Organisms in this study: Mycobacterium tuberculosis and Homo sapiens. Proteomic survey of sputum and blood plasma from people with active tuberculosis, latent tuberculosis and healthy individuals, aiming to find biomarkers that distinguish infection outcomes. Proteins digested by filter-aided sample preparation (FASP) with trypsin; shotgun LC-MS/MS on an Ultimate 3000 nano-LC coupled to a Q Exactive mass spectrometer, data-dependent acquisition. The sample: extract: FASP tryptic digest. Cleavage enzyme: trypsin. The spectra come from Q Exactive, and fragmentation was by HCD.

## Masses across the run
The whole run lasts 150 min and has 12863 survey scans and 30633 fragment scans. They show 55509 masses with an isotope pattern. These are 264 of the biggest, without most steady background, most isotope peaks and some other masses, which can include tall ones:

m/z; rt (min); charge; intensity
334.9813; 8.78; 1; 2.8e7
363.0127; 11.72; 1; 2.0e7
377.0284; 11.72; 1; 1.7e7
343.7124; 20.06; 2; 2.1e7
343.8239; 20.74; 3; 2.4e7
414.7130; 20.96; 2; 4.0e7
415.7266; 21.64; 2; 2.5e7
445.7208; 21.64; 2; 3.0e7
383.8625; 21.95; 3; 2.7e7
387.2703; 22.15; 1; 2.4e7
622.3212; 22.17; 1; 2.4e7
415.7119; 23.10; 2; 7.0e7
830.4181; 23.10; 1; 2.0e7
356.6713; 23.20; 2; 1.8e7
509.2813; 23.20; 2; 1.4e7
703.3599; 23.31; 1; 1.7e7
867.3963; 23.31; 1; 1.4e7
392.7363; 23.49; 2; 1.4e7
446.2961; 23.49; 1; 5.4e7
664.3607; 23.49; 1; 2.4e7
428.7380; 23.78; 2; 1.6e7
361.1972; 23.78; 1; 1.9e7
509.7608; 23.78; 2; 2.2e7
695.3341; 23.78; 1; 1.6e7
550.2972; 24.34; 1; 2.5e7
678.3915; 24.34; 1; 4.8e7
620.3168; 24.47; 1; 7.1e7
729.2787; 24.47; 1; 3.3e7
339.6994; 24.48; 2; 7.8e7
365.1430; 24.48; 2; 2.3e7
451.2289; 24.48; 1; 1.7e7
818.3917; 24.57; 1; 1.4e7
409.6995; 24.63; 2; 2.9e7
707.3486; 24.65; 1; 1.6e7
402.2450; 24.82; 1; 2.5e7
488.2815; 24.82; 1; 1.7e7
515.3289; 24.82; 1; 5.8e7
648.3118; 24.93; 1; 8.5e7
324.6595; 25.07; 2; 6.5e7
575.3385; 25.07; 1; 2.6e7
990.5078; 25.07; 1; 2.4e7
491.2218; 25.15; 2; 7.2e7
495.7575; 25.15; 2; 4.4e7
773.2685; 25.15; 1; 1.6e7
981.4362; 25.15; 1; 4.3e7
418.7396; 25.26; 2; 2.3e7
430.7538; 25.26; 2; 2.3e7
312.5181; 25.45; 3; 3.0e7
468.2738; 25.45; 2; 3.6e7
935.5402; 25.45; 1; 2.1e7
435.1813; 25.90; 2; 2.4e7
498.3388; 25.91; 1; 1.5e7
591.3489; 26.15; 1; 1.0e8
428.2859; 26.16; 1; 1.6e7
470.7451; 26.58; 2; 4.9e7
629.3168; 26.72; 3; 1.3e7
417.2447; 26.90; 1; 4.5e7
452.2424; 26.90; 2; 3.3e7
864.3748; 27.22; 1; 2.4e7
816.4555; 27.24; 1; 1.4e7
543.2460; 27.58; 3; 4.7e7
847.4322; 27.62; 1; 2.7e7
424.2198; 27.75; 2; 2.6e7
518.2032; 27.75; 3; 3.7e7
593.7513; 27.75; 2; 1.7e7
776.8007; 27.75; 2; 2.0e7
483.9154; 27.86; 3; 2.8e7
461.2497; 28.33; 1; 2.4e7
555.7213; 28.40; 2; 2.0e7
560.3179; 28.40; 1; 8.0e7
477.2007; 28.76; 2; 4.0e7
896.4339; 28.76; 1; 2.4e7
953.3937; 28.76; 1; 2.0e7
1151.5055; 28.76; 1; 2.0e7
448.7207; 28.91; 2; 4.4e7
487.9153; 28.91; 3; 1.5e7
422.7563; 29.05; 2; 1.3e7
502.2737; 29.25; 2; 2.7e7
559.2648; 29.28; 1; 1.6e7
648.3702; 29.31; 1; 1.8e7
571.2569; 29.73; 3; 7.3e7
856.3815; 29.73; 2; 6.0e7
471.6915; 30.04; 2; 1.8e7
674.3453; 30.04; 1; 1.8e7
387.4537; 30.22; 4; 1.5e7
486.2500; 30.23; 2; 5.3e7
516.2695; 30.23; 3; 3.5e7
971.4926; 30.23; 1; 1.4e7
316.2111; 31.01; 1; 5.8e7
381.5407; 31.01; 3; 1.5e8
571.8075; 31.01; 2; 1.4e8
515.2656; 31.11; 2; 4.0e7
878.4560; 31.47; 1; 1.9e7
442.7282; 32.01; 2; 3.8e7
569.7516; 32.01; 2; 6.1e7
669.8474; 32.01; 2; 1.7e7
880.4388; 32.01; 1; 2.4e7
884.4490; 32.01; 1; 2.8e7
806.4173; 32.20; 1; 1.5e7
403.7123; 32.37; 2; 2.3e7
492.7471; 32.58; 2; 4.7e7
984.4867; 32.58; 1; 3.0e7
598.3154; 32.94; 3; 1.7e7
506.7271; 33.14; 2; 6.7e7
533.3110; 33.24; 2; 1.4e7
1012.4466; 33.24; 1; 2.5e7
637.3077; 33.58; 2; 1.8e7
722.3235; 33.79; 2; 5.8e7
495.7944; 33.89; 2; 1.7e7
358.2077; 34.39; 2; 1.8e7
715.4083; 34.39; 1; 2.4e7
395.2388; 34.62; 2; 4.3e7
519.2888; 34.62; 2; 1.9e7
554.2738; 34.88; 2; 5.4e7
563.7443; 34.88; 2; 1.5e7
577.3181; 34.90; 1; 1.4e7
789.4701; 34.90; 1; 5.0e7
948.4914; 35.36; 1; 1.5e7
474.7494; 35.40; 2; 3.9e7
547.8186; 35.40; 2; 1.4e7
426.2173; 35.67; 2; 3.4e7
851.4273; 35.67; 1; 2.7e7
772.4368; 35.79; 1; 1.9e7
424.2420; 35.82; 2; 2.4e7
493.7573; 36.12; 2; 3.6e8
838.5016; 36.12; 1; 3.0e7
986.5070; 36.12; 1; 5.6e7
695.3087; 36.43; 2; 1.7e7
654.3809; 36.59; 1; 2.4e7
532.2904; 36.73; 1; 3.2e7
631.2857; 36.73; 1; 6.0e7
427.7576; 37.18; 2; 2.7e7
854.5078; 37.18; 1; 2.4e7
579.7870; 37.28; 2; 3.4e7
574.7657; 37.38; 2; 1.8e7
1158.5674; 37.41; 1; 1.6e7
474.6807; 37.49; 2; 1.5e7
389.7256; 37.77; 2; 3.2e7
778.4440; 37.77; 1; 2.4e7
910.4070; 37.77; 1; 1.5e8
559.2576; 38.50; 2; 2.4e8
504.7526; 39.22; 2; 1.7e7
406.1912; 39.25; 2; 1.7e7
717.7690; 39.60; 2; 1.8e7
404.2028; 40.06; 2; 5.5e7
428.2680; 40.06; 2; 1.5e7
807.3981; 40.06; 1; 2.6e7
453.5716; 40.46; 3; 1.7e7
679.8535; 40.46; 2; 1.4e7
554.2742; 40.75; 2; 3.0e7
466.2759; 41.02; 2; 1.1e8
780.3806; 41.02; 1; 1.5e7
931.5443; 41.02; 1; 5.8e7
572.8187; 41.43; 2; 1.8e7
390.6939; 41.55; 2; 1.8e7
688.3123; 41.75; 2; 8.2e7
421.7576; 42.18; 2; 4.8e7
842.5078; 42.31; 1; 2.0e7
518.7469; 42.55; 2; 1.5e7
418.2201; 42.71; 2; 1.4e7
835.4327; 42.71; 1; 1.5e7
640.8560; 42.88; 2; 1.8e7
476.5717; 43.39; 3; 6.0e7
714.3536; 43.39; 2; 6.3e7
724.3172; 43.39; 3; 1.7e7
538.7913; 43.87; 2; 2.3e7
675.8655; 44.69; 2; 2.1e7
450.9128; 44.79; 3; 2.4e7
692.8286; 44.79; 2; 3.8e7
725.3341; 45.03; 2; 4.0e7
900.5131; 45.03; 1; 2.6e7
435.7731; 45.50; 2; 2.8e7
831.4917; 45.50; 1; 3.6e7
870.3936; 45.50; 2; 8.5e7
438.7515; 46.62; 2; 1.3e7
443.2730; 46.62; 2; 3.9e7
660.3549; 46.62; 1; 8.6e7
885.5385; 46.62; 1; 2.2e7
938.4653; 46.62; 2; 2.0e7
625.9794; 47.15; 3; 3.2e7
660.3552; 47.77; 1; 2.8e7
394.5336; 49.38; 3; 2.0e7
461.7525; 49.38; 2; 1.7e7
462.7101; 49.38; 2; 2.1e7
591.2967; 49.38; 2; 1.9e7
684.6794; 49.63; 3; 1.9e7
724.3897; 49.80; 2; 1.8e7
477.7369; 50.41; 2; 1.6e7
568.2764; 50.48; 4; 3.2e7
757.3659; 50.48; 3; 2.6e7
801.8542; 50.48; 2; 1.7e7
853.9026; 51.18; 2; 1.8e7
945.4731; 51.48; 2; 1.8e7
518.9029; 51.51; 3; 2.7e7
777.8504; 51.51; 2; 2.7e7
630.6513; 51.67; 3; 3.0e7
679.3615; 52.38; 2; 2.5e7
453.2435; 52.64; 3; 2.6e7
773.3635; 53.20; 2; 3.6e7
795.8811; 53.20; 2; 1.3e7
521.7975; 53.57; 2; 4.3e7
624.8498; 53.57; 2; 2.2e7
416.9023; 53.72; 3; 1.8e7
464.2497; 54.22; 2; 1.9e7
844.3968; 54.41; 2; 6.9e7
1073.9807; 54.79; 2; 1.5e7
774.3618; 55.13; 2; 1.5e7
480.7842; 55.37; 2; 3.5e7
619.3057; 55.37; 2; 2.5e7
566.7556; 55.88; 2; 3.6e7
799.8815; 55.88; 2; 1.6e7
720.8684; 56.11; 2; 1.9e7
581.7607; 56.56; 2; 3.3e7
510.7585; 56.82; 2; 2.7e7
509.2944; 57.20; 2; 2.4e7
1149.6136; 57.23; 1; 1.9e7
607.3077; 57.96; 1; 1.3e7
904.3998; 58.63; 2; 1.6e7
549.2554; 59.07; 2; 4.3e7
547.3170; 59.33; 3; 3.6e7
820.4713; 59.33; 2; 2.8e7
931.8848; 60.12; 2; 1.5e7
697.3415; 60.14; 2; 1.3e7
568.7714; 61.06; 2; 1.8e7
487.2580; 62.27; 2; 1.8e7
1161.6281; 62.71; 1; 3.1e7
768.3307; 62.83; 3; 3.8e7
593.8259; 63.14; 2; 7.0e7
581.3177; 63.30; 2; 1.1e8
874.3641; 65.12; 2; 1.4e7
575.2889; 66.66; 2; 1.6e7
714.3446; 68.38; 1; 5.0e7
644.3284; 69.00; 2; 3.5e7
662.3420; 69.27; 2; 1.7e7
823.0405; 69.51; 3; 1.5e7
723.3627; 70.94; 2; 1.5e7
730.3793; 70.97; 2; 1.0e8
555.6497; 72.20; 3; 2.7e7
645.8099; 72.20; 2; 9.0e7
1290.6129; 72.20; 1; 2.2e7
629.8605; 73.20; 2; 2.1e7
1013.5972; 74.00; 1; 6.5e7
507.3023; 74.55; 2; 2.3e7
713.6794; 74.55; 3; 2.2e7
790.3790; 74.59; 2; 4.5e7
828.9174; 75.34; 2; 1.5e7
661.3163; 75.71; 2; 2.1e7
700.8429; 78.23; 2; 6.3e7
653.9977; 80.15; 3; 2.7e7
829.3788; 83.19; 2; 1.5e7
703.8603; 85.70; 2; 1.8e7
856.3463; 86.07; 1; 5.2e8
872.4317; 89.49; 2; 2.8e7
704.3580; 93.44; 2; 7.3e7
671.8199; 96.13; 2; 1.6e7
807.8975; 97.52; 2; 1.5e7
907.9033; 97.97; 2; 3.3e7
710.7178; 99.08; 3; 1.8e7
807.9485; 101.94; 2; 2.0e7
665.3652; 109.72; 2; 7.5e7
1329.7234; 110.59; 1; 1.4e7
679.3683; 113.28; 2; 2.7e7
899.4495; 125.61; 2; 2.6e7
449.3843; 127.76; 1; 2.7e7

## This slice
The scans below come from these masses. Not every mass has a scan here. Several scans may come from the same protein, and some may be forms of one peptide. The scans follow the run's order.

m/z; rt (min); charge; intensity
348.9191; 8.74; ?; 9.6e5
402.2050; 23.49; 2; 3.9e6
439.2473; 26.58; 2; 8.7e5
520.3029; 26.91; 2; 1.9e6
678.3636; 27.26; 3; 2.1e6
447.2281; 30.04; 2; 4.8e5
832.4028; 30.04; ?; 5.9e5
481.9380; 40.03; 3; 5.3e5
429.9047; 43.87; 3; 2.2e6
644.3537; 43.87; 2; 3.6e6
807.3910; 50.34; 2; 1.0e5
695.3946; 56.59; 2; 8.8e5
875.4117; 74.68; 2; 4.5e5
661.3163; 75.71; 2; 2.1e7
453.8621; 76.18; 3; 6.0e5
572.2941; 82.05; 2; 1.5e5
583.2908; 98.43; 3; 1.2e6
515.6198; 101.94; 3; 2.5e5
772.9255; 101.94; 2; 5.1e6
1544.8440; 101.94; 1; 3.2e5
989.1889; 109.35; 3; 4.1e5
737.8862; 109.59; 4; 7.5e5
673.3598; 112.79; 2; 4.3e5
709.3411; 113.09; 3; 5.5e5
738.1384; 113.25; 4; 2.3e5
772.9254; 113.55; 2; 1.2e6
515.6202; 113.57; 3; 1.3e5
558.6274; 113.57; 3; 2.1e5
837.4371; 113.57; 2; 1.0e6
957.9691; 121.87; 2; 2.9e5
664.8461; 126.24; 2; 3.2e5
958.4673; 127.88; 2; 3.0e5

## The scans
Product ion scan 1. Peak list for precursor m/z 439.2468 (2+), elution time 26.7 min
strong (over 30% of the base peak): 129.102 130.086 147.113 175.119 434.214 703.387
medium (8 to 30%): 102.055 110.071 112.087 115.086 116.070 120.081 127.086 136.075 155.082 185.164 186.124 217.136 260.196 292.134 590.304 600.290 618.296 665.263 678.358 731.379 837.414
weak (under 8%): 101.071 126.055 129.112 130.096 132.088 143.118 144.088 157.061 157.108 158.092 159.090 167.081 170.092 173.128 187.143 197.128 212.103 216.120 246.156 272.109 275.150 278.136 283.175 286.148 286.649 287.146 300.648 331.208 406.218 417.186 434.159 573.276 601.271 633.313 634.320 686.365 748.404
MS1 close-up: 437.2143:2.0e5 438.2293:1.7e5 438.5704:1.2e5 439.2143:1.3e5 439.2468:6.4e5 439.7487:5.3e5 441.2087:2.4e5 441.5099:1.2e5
Peak identities: y1 147.11, y2 260.20, b3 434.21, b5 618.30, b6 731.38, y1-18 129.10, y1-17 130.09, b3-17 417.19, b5-18 600.29, b5-17 601.27, b5-18^2 300.65, a1 129.11, a3 406.22, a5 590.30, a6 703.39, imm. R-17 112.09, imm. Y 136.08
ID: RYNPSLK
Chance of being right: 0.80
Other possibilities: -
Source protein: Carbonic anhydrase 6 (CA6, P23280), if the peptide is right

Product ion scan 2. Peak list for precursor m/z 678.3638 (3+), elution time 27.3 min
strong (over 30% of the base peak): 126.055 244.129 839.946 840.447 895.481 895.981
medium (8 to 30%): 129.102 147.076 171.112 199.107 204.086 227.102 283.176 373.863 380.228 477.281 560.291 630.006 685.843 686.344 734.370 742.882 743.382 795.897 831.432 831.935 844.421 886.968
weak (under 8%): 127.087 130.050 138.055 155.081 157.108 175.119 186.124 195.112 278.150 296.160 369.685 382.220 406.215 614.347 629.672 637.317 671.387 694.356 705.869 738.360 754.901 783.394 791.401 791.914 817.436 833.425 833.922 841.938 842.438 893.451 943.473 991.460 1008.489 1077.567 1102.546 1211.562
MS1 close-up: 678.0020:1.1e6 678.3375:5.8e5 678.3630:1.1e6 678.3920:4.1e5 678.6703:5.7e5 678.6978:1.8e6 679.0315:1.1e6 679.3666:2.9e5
Peak identities: none
ID: unidentified

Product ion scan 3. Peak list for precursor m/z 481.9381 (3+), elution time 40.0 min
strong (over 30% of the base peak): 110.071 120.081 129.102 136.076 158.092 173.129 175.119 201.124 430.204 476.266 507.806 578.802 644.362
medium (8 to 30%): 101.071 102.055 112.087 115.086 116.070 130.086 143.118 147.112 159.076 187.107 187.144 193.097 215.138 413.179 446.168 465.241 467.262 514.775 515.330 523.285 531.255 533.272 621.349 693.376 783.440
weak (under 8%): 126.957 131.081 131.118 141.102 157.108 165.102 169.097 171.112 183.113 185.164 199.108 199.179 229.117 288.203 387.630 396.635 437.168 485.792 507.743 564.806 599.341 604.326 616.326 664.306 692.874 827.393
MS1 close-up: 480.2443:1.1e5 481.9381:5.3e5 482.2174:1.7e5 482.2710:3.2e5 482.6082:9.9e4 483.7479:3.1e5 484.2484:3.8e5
Peak identities: y1 175.12, y2 288.20, y4 515.33, y8^2 507.81, b3^2 158.09, b4 430.20, b5 531.26, b8^2 465.24, b9^2 514.78, b10^2 578.80, y1-18 157.11, y6-17 783.44, b4-17 413.18, precursor-17^3 476.27, imm. Q 101.07, imm. E 102.06, imm. R-17 112.09
ID: RGTDTLREVQLR
Chance of being right: 0.99
Other possibilities: -
Source protein: Cathepsin G (CTSG, P08311)

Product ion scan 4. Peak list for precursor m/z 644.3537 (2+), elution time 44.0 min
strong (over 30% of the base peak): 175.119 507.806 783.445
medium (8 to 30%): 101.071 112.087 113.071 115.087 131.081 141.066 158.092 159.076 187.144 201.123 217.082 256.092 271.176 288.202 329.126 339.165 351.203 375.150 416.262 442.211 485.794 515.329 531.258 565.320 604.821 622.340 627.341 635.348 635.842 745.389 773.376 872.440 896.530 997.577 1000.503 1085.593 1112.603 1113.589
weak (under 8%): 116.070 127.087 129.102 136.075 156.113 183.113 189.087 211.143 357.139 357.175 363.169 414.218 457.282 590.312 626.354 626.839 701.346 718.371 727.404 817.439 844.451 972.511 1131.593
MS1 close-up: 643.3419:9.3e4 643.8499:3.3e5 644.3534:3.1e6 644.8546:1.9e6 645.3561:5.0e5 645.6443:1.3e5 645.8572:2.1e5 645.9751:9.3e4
Against scan 3, this peptide measures about 156.10 Da lighter. Recurring here: scan 3's y1, y2, y4 and y8^2. Moved by the same mass: scan 3's b5 to 375.15 (b4 here).
Peak identities: y1 175.12, y2 288.20, y3 416.26, y4 515.33, y7^2 457.28, y8^2 507.81, y9^2 565.32, b2 159.08, b4 375.15, b7 773.38, b8 872.44, b9 1000.50, b10 1113.59, y1-17 158.09, y2-17 271.18, y5-18 626.35, y5-17 627.34, y6-17 783.45, y7-17 896.53, y8-17 997.58, y9-17 1112.60, b2-18 141.07, b3-18 256.09, b4-18 357.14, a2 131.08, a8 844.45, a9 972.51, a10 1085.59, precursor-18^2 635.35, precursor-17^2 635.84, internal TD-28 189.09, internal TD 217.08, internal EVQ-18 339.17, internal EVQ 357.18, imm. Q 101.07, imm. R-17 112.09
ID: GTDTLREVQLR
Chance of being right: 0.99
Other possibilities: -
Source protein: Cathepsin G (CTSG, P08311)

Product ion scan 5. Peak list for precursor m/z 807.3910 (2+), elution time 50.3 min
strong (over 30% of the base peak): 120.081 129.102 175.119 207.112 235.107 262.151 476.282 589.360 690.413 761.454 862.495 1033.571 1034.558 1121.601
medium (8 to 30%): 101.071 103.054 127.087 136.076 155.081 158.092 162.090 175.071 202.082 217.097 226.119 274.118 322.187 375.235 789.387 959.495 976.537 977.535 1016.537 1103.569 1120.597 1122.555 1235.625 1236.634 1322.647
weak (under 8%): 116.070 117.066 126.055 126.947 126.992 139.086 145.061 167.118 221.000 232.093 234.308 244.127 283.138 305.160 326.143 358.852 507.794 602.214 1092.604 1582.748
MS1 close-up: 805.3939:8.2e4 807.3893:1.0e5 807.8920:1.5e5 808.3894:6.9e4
Peak identities: y1 175.12, y2 262.15, y3 375.24, y4 476.28, y5 589.36, y6 690.41, y7 761.45, y8 862.50, y9 976.54, y10 1033.57, y11 1120.60, y12 1235.63, y13 1322.65, b2 235.11, y1-17 158.09, y10-17 1016.54, y11-17 1103.57, b2-18 217.10, b3-18 274.12, a2 207.11, internal SG-28 117.07, internal SG 145.06, internal SGS 232.09, imm. F 120.08, y9 13C 977.54, y12 13C 1236.63
ID: FSGSN[+0.9840]SGNTATLTISR
Chance of being right: 0.99
Other possibilities: -
Source protein: Immunoglobulin lambda variable 3-9 (IGLV3-9, A0A075B6K5) (or a close relative)

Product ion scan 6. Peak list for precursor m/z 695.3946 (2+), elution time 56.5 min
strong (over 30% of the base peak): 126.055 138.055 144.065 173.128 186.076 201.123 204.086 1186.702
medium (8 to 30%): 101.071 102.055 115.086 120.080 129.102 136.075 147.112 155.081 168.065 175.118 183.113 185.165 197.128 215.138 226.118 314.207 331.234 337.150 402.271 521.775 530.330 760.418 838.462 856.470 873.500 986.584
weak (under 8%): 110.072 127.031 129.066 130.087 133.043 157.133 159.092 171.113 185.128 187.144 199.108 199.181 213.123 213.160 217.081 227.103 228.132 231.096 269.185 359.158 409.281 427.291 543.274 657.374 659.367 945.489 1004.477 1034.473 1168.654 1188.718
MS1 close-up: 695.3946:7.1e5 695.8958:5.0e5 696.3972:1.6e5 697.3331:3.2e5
Peak identities: y1 147.11, y3 331.23, y4 402.27, y5 530.33, y6 659.37, y7 760.42, y8 873.50, y9 986.58, b2 201.12, b3 314.21, b4 427.29, b6 657.37, b8 856.47, y1-18 129.10, y1-17 130.09, b2-18 183.11, b4-18 409.28, b8-18 838.46, a2 173.13, oxonium HexNAc fragment 138.06, oxonium HexNAc fragment 144.07, oxonium HexNAc-2H2O 168.07, oxonium HexNAc-H2O 186.08, oxonium HexNAc 204.09, Y0 1186.70, internal AL-28 157.13, internal AL 185.13, internal LT-28 187.14, internal LT-18 197.13, internal LT 215.14, internal TE 231.10, internal TEQ 359.16, imm. Q 101.07, imm. E 102.06
ID: SILLTEQALAK plus O-linked sugar of composition HexNAc1 (+203.079 Da), site not determined
Chance of being right: 0.90
Other possibilities: -
Source protein: Extracellular glycoprotein lacritin (LACRT, Q9GZZ8)

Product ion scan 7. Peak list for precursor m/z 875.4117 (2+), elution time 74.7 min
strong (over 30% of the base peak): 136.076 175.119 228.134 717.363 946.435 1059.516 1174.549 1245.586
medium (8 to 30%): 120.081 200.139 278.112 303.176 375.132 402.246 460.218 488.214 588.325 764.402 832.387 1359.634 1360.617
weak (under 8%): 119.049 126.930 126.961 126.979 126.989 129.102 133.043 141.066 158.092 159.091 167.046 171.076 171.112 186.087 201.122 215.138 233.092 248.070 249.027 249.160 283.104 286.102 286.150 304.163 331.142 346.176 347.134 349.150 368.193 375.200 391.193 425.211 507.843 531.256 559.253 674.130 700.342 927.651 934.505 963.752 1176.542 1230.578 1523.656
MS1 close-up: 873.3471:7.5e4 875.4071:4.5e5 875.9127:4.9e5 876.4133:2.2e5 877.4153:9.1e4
Peak identities: y1 175.12, y2 303.18, y3 402.25, y4 588.33, y5 717.36, y6 832.39, y7 946.44, y8 1059.52, y9 1174.55, y10 1245.59, y11 1359.63, b3 228.13, b4 391.19, y1-17 158.09, y2-17 286.15, y5-17 700.34, b5-17 488.21, b6-17 559.25, a3 200.14, internal GI 171.11, internal NA 186.09, internal YN 278.11, internal YNA 349.15, imm. Y 136.08, imm. W 159.09
ID: GGIYNADLNDEWVQR
Chance of being right: 0.99
Other possibilities: -
Source protein: Cystatin-SN (CST1, P01037)

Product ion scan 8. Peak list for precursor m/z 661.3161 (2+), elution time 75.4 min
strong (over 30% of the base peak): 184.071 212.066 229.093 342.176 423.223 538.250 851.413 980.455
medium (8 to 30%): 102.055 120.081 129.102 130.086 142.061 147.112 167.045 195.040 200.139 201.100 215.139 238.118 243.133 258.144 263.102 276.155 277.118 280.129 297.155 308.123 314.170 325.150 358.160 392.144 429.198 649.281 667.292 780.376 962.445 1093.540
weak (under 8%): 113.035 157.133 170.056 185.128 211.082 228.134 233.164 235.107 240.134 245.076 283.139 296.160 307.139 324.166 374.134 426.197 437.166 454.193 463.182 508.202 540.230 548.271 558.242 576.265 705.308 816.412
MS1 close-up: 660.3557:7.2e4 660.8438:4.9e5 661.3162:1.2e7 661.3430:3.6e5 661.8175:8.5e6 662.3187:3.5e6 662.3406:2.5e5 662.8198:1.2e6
Peak identities: y1 147.11, y2 276.16, y3 423.22, y4 538.25, y5 667.29, y6 780.38, y7 851.41, y8 980.46, y9 1093.54, b2 229.09, b3 342.18, y1-18 129.10, y1-17 130.09, y2-18 258.14, y5-18 649.28, y8-18 962.45, b2-18 211.08, b2-17 212.07, b3-18 324.17, b3-17 325.15, b4-17 454.19, a2 201.10, internal AL-28 157.13, internal AL 185.13, internal NL-28 200.14, internal LE-28 215.14, internal NL 228.13, internal DF-28 235.11, internal LE 243.13, internal ED 245.08, internal DF 263.10, internal FE 277.12, internal LEA-18 296.16, internal LEA 314.17, internal LED 358.16, internal EDF-18 374.13, internal EDF 392.14, internal ALED 429.20, imm. E 102.06, imm. F 120.08
ID: NNLEALEDFEK
Chance of being right: 0.99
Other possibilities: -
Source protein: Lipocalin-1 (LCN1, P31025) (or a close relative)

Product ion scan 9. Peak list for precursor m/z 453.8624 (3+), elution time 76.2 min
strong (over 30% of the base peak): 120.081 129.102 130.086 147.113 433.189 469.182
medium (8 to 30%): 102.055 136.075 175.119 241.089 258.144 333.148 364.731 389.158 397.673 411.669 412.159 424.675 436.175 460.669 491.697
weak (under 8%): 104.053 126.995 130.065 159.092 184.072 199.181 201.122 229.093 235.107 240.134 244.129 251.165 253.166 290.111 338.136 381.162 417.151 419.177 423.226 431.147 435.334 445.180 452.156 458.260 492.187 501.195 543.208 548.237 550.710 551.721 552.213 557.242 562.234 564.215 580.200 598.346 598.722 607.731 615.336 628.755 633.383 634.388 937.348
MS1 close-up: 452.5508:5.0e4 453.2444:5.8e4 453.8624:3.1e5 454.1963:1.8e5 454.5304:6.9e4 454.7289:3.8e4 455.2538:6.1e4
Peak identities: y1 147.11, y3 423.23, b2 229.09, b5 580.20, b8 937.35, y1-18 129.10, y1-17 130.09, y2-18 258.14, y8-17^2 501.20, y9-18^2 557.24, a5 552.21, imm. E 102.06, imm. F 120.08
ID: NNLEALEDFEK plus a calcium ion in place of two protons (+37.947 Da), site not determined
Chance of being right: 0.30
Other possibilities: -
Source protein: Lipocalin-1 (LCN1, P31025) (or a close relative), if the peptide is right

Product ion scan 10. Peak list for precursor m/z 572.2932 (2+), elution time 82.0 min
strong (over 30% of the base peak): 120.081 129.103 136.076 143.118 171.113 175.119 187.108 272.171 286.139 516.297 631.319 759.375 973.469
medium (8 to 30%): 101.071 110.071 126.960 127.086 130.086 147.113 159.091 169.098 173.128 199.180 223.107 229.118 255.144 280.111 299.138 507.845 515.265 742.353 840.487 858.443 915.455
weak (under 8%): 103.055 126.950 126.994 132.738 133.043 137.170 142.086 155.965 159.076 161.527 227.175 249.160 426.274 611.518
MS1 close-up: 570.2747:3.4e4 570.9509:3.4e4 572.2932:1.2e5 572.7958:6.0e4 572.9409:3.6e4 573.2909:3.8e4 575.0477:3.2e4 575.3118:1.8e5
Peak identities: y1 175.12, y2 272.17, y4 516.30, y5 631.32, y6 759.38, y7 858.44, y8 973.47, b2 171.11, b3 286.14, y2-17 255.14, y6-17 742.35, a2 143.12, internal LD 229.12, imm. Q 101.07
ID: GLDVQDMLPR
Chance of being right: 0.99
Other possibilities: -
Source protein: Carbonic anhydrase 6 (CA6, P23280)

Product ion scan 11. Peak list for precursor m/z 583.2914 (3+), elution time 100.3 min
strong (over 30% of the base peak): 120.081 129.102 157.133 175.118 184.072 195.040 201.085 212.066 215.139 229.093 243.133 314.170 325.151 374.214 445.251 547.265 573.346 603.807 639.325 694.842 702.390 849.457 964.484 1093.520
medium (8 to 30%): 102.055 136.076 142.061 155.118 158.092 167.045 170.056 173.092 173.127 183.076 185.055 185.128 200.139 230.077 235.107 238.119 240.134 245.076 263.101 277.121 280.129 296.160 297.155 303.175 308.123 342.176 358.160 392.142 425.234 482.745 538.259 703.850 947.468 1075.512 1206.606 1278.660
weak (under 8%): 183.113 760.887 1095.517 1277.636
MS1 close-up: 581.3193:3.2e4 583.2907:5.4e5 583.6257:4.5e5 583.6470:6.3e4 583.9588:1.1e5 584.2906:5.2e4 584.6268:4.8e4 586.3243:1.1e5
Against scan 8, this peptide measures about 426.23 Da heavier. Shared peaks include scan 8's b2 and b3. Shifted by that mass: that scan's y1 to 573.35 (y6 here), y2 to 702.39 (y7 here), y3 to 849.46 (y8 here), y4 to 964.48 (y9 here), y5 to 1093.52 (y10 here).
Peak identities: y1 175.12, y3 303.18, y4 374.21, y5 445.25, y6 573.35, y7 702.39, y8 849.46, y8^2 425.23, y9 964.48, y9^2 482.75, y10 1093.52, y10^2 547.27, y11 1206.61, y11^2 603.81, y12 1277.64, y12^2 639.33, y13^2 703.85, b2 229.09, b3 342.18, y1-17 158.09, y10-18 1075.51, y10-18^2 538.26, y13-18^2 694.84, b2-17 212.07, b3-17 325.15, internal AL-28 157.13, internal EA-28 173.09, internal EA-18 183.08, internal AL 185.13, internal KA 200.14, internal EA 201.09, internal LE-28 215.14, internal DF-28 235.11, internal LE 243.13, internal ED 245.08, internal DF 263.10, internal LEA-18 296.16, internal LEA 314.17, internal LED 358.16, internal EDF 392.14, imm. E 102.06, imm. F 120.08
ID: NNLEALEDFEKAAGAR
Chance of being right: 0.99
Other possibilities: -
Source protein: Lipocalin-1 (LCN1, P31025) (or a close relative)

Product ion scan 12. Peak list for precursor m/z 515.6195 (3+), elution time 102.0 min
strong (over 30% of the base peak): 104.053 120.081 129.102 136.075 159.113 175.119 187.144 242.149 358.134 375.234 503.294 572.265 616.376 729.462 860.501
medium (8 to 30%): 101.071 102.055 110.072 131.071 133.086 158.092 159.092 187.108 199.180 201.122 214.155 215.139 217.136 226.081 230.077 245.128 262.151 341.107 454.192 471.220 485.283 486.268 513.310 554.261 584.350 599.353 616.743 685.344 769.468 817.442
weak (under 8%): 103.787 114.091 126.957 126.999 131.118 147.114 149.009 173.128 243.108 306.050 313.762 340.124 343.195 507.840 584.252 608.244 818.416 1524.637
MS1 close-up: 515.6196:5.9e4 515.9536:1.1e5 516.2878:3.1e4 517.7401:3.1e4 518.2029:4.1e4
Peak identities: y1 175.12, y2 262.15, y3 375.23, y4 503.29, y5 616.38, y6 729.46, y7 860.50, b2 215.14, b3 343.20, b5 572.27, b6 685.34, y1-17 158.09, y2-17 245.13, y4-18 485.28, y4-17 486.27, y5-17 599.35, b5-18 554.26, a2 187.14, internal LS-28 173.13, internal LS 201.12, internal IQ-28 214.16, internal ND 230.08, internal IQ 242.15, internal QN 243.11, internal QND 358.13, internal IQND 471.22, imm. Q 101.07, imm. M 104.05
ID: TIQNDIMLLQLSR
Chance of being right: 0.99
Other possibilities: -
Source protein: Cathepsin G (CTSG, P08311)

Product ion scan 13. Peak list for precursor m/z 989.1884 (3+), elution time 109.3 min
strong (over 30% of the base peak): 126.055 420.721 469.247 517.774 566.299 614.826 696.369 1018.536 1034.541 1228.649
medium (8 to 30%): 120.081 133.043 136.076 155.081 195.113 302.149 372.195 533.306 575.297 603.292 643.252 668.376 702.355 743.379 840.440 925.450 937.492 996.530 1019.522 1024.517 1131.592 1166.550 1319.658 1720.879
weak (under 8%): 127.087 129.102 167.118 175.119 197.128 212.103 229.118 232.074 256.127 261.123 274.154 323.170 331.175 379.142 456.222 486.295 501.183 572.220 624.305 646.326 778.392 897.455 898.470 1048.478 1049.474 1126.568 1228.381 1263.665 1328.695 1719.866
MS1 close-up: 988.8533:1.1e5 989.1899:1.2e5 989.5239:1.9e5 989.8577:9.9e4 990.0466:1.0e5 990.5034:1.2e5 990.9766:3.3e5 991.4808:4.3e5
Peak identities: none
ID: unassigned

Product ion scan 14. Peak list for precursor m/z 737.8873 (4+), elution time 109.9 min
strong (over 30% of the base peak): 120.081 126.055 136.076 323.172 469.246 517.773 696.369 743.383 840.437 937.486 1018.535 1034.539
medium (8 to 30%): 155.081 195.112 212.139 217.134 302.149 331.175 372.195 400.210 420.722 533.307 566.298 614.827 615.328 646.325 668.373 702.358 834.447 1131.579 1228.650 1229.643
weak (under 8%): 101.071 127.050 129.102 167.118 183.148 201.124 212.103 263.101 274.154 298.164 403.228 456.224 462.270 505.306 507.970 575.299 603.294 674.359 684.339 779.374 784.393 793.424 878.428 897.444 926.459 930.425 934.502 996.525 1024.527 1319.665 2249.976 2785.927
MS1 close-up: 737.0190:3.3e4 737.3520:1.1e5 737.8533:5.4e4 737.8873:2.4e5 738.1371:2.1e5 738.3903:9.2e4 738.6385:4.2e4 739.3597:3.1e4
Peak identities: none
ID: unidentified

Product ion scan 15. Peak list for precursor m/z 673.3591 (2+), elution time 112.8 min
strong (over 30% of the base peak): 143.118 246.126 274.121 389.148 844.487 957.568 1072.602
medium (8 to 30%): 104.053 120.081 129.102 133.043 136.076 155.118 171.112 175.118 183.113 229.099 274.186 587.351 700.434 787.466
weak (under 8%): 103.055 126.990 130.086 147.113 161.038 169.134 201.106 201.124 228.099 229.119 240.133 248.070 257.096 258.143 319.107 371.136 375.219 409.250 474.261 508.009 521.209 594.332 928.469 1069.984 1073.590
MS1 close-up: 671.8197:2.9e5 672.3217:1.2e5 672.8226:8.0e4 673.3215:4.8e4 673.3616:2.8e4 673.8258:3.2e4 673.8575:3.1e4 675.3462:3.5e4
Peak identities: y1 175.12, y2 274.19, y4 474.26, y5 587.35, y6 700.43, y7 787.47, y8 844.49, y9 957.57, y10 1072.60, b2 274.12, b3 389.15, b3-18 371.14, a1 133.04, a2 246.13, internal LG-28 143.12, internal LG 171.11, internal SI-18 183.11, internal SI 201.12, internal LD 229.12, internal LGS-18 240.13, internal LGS 258.14
ID: C[+57.0215]LDLGSIIAEVR
Chance of being right: 0.99
Other possibilities: -
Source protein: Keratin, type II cytoskeletal 2 oral (KRT76, Q01546) (or a close relative), a common contaminant

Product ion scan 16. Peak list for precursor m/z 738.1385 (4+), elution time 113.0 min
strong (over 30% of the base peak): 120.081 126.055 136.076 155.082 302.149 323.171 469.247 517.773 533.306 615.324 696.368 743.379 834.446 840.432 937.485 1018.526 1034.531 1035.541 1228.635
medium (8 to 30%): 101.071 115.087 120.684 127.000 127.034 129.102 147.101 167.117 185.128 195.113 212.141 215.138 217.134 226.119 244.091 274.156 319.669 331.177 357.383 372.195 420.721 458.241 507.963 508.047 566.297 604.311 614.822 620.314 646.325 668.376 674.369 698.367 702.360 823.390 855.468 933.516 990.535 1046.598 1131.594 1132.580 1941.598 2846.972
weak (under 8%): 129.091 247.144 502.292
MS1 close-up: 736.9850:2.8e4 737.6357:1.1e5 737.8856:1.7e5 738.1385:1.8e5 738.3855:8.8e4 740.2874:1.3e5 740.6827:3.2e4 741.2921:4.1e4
Peak identities: none
ID: no peptide assigned

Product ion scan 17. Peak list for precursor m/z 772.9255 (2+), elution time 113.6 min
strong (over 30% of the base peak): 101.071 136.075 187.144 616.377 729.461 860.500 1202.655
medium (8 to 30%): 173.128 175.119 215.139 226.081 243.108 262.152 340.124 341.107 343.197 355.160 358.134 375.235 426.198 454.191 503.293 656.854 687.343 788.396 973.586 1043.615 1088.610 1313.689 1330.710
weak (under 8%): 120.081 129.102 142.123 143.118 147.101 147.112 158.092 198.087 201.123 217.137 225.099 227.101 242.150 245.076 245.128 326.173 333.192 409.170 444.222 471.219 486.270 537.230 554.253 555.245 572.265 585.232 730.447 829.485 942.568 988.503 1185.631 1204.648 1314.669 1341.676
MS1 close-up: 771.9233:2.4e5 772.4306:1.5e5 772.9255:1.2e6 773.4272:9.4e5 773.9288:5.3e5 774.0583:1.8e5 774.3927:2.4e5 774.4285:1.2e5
Same neutral mass as scan 12, at another charge, but 12 min later. Recurring here: that scan's b5, y1, y2, y3, y4, y5, y6 and y7.
Peak identities: y1 175.12, y2 262.15, y3 375.24, y4 503.29, y5 616.38, y6 729.46, y7 860.50, y8 973.59, y9 1088.61, y10 1202.66, y11 1330.71, b2 215.14, b3 343.20, b5 572.27, y1-17 158.09, y4-17 486.27, y10-17 1185.63, y11-17 1313.69, y11-18^2 656.85, b3-17 326.17, b5-18 554.25, b5-17 555.25, a2 187.14, internal LS-28 173.13, internal LS 201.12, internal IQ 242.15, internal QN 243.11, internal QND 358.13, internal IQND 471.22, imm. Q 101.07
ID: TIQNDIMLLQLSR
Chance of being right: 0.99
Other possibilities: -
Source protein: Cathepsin G (CTSG, P08311)

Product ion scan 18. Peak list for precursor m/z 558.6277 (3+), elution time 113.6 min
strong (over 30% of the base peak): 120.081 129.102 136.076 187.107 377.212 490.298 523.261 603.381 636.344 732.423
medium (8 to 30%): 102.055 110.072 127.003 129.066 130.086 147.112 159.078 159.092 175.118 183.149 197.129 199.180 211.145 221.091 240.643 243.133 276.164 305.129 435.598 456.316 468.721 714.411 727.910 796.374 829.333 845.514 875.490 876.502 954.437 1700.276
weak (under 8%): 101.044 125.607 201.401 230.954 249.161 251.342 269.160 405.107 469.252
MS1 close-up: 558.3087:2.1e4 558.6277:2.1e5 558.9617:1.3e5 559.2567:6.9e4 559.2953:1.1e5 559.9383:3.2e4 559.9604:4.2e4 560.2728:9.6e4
Peak identities: y1 175.12, y2 276.16, y3 377.21, y4 490.30, y5 603.38, y6 732.42, y7 845.51, b2 129.07, y6-18 714.41, imm. E 102.06
ID: GAGTNEDALIEILTTR
Chance of being right: 0.99
Other possibilities: -
Source protein: Annexin A3 (ANXA3, P12429)

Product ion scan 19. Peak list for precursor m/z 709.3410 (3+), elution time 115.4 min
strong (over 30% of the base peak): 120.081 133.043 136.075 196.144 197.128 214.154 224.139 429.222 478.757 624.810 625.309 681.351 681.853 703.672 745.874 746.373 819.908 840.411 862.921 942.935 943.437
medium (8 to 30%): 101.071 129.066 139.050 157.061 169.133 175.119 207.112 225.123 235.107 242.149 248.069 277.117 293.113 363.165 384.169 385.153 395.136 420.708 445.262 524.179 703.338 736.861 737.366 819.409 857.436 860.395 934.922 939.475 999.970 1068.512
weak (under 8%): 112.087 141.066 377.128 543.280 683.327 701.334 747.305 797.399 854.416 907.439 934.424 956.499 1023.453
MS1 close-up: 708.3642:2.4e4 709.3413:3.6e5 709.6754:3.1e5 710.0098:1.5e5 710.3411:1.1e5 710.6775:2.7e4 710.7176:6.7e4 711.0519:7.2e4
Peak identities: y1 175.12, y3 445.26, y6 857.44, y6^2 429.22, y7 956.50, y7^2 478.76, y8^2 543.28, y9^2 624.81, y10^2 681.35, y11^2 745.87, y12^2 819.41, y13^2 862.92, y14^2 942.94, b2 242.15, y6-17 840.41, y6-17^2 420.71, y7-17 939.48, y8-17 1068.51, y11-18^2 736.86, y11-17^2 737.37, y13-17^2 854.42, y14-17^2 934.42, b2-18 224.14, b2-17 225.12, b3-18 384.17, b3-17 385.15, b6-18 747.31, b7-18 860.40, b8-18 1023.45, a1 101.07, a2 214.15, precursor-18^3 703.34, precursor-17^3 703.67, internal VP-28 169.13, internal VP 197.13, internal SF-28 207.11, internal SF 235.11, internal C[+57.0215]S 248.07, internal FE 277.12, internal YE 293.11, internal C[+57.0215]SF-18 377.13, internal C[+57.0215]SF 395.14, internal C[+57.0215]SFE 524.18, internal PWENR 683.33, imm. R-17 112.09, imm. F 120.08, imm. C(cam) 133.04, imm. Y 136.08, y9^2 13C 625.31, y10^2 13C 681.85, y11^2 13C 746.37, y12^2 13C 819.91, y14-17^2 13C 934.92, y14^2 13C 943.44
ID: QLC[+57.0215]SFEIYEVPWENRR
Chance of being right: 0.99
Other possibilities: -
Source protein: Cystatin-SN (CST1, P01037)

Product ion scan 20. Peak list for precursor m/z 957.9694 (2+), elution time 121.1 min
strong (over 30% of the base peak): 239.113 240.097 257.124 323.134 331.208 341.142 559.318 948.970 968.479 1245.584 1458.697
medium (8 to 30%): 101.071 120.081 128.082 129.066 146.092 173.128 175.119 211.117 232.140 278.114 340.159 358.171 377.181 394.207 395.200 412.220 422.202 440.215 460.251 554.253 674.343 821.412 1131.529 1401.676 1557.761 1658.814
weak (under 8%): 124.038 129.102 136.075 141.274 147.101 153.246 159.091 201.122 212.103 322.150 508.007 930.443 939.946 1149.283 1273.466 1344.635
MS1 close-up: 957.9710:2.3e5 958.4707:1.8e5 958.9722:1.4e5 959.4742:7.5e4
Peak identities: y1 175.12, y2 232.14, y3 331.21, y4 460.25, y5 559.32, y6 674.34, y7 821.41, y8 968.48, y10 1245.58, y12 1401.68, y13 1458.70, y14 1557.76, y15 1658.81, b2 257.12, b3 358.17, b2-18 239.11, b2-17 240.10, b3-18 340.16, b3-17 341.14, b4-17 440.22, b6-17 554.25, a1 101.07, precursor-18^2 948.97, internal TV-28 173.13, internal TV 201.12, internal NY 278.11, internal VNY 377.18, imm. F 120.08, imm. Y 136.08
ID: QQTVGGVNYFFDVEVGR
Chance of being right: 0.99
Other possibilities: -
Source protein: Cystatin-SN (CST1, P01037)

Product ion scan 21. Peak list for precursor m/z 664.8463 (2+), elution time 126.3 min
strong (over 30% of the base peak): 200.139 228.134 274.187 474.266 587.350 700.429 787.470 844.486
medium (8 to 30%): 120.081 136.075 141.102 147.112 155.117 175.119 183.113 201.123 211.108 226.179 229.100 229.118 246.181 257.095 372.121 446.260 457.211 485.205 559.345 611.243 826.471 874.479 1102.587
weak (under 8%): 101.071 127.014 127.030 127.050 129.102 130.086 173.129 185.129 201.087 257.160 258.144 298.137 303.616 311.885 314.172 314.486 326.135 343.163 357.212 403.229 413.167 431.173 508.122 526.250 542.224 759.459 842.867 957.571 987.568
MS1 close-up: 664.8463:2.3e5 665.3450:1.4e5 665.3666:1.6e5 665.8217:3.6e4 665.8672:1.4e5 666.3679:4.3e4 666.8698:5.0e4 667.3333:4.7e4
Compared with scan 15, this peptide measures about 17.03 Da lighter. Shared peaks include that scan's y1, y2, y4, y5, y6, y7, y8 and y9. Shifted by that mass: that scan's b2 to 257.10, b3 to 372.12.
Peak identities: y1 175.12, y2 274.19, y3 403.23, y4 474.27, y5 587.35, y6 700.43, y7 787.47, y8 844.49, y9 957.57, b2 257.10, b3 372.12, b4 485.21, b5 542.22, y2-17 257.16, y8-18 826.47, b6-18 611.24, a2 229.10, a4 457.21, internal SI-28 173.13, internal SI-18 183.11, internal IA 185.13, internal AE 201.09, internal SI 201.12, internal LD 229.12, internal LGS 258.14, internal IAE 314.17
ID: C[+39.9949]LDLGSIIAEVR
Chance of being right: 0.75
Other possibilities: -
Source protein: Keratin, type II cytoskeletal 2 oral (KRT76, Q01546) (or a close relative), a common contaminant, if the peptide is right

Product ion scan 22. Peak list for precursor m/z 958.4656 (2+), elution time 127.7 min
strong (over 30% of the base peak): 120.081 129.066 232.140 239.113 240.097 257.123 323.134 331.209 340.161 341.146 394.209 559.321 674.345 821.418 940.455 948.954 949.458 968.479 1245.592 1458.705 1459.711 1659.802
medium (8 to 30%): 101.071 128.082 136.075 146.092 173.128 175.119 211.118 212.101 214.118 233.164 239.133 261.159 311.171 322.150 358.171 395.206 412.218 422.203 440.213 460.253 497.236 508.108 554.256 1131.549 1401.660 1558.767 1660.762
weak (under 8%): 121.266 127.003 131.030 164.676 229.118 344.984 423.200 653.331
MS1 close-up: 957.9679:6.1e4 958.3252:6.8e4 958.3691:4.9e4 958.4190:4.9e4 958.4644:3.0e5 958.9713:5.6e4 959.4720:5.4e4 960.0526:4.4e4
Peak identities: y1 175.12, y2 232.14, y3 331.21, y4 460.25, y5 559.32, y6 674.35, y7 821.42, y8 968.48, y9 1131.55, y10 1245.59, y12 1401.66, y13 1458.71, b2 257.12, b3 358.17, b2-18 239.11, b2-17 240.10, b3-18 340.16, b3-17 341.15, b4-17 440.21, b5-17 497.24, b6-17 554.26, b7-17 653.33, a1 101.07, precursor-18^2 948.95, precursor-17^2 949.46, internal VN 214.12, internal VE 229.12, imm. F 120.08, imm. Y 136.08, y13 13C 1459.71
ID: QQTVGGVNYFFDVEVGR at M+1
Chance of being right: 0.50
Other possibilities: -
Source protein: Cystatin-SN (CST1, P01037), if the peptide is right

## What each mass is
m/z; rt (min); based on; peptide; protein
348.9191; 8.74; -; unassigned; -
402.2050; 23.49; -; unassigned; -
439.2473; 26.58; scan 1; RYNPSLK (uncertain); CA6, if the peptide is right
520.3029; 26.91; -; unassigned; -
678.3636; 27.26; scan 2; unassigned; -
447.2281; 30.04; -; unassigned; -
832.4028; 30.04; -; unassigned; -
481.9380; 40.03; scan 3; RGTDTLREVQLR; CTSG
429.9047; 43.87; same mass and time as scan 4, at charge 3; GTDTLREVQLR; CTSG
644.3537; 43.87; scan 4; GTDTLREVQLR; CTSG
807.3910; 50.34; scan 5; FSGSN[+0.9840]SGNTATLTISR; IGLV3-9 (or a close relative)
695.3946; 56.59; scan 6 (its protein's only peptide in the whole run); SILLTEQALAK + O-linked sugar of composition HexNAc1 (+203.079 Da) (site open); LACRT (rests on one peptide)
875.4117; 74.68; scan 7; GGIYNADLNDEWVQR; CST1
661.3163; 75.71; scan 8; NNLEALEDFEK; LCN1 (or a close relative)
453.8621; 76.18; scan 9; NNLEALEDFEK with a calcium ion in place of two protons (+37.947 Da); the site is not settled (only a guess); LCN1 (or a close relative), if the peptide is right
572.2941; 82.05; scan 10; GLDVQDMLPR; CA6
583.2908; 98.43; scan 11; NNLEALEDFEKAAGAR; LCN1 (or a close relative)
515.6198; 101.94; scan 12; TIQNDIMLLQLSR; CTSG
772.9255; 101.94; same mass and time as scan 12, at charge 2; TIQNDIMLLQLSR; CTSG
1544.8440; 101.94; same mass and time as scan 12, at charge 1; TIQNDIMLLQLSR; CTSG
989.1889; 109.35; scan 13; unassigned; -
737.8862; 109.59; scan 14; unassigned; -
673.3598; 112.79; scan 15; C[+57.0215]LDLGSIIAEVR; KRT76 (or a close relative), a contaminant
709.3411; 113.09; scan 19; QLC[+57.0215]SFEIYEVPWENRR; CST1
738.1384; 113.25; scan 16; unassigned; -
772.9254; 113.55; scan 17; TIQNDIMLLQLSR; CTSG
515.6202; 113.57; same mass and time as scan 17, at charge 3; TIQNDIMLLQLSR; CTSG
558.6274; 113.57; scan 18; GAGTNEDALIEILTTR; ANXA3
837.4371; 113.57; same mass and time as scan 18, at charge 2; GAGTNEDALIEILTTR; ANXA3
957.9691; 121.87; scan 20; QQTVGGVNYFFDVEVGR; CST1
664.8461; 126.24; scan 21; C[+39.9949]LDLGSIIAEVR (uncertain); KRT76 (or a close relative), a contaminant, if the peptide is right
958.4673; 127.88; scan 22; QQTVGGVNYFFDVEVGR at M+1 (uncertain); CST1, if the peptide is right

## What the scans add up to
- Scans 3, 4, 12 and 17: 3 peptides of Cathepsin G (CTSG, P08311). These scans cover residues 104-116 and 154-165 of its 255 residues.
- Scans 7, 19 and 20: 3 peptides of Cystatin-SN (CST1, P01037). These scans cover residues 32-46, 75-91 and 116-131 of its 141 residues. Scan 22 may belong here too.
- Scans 8 and 11: 2 peptides of Lipocalin-1 (LCN1, P31025). These scans cover residues 140-155 of its 176 residues. Each could also come from a close relative. Scan 9 may belong here too.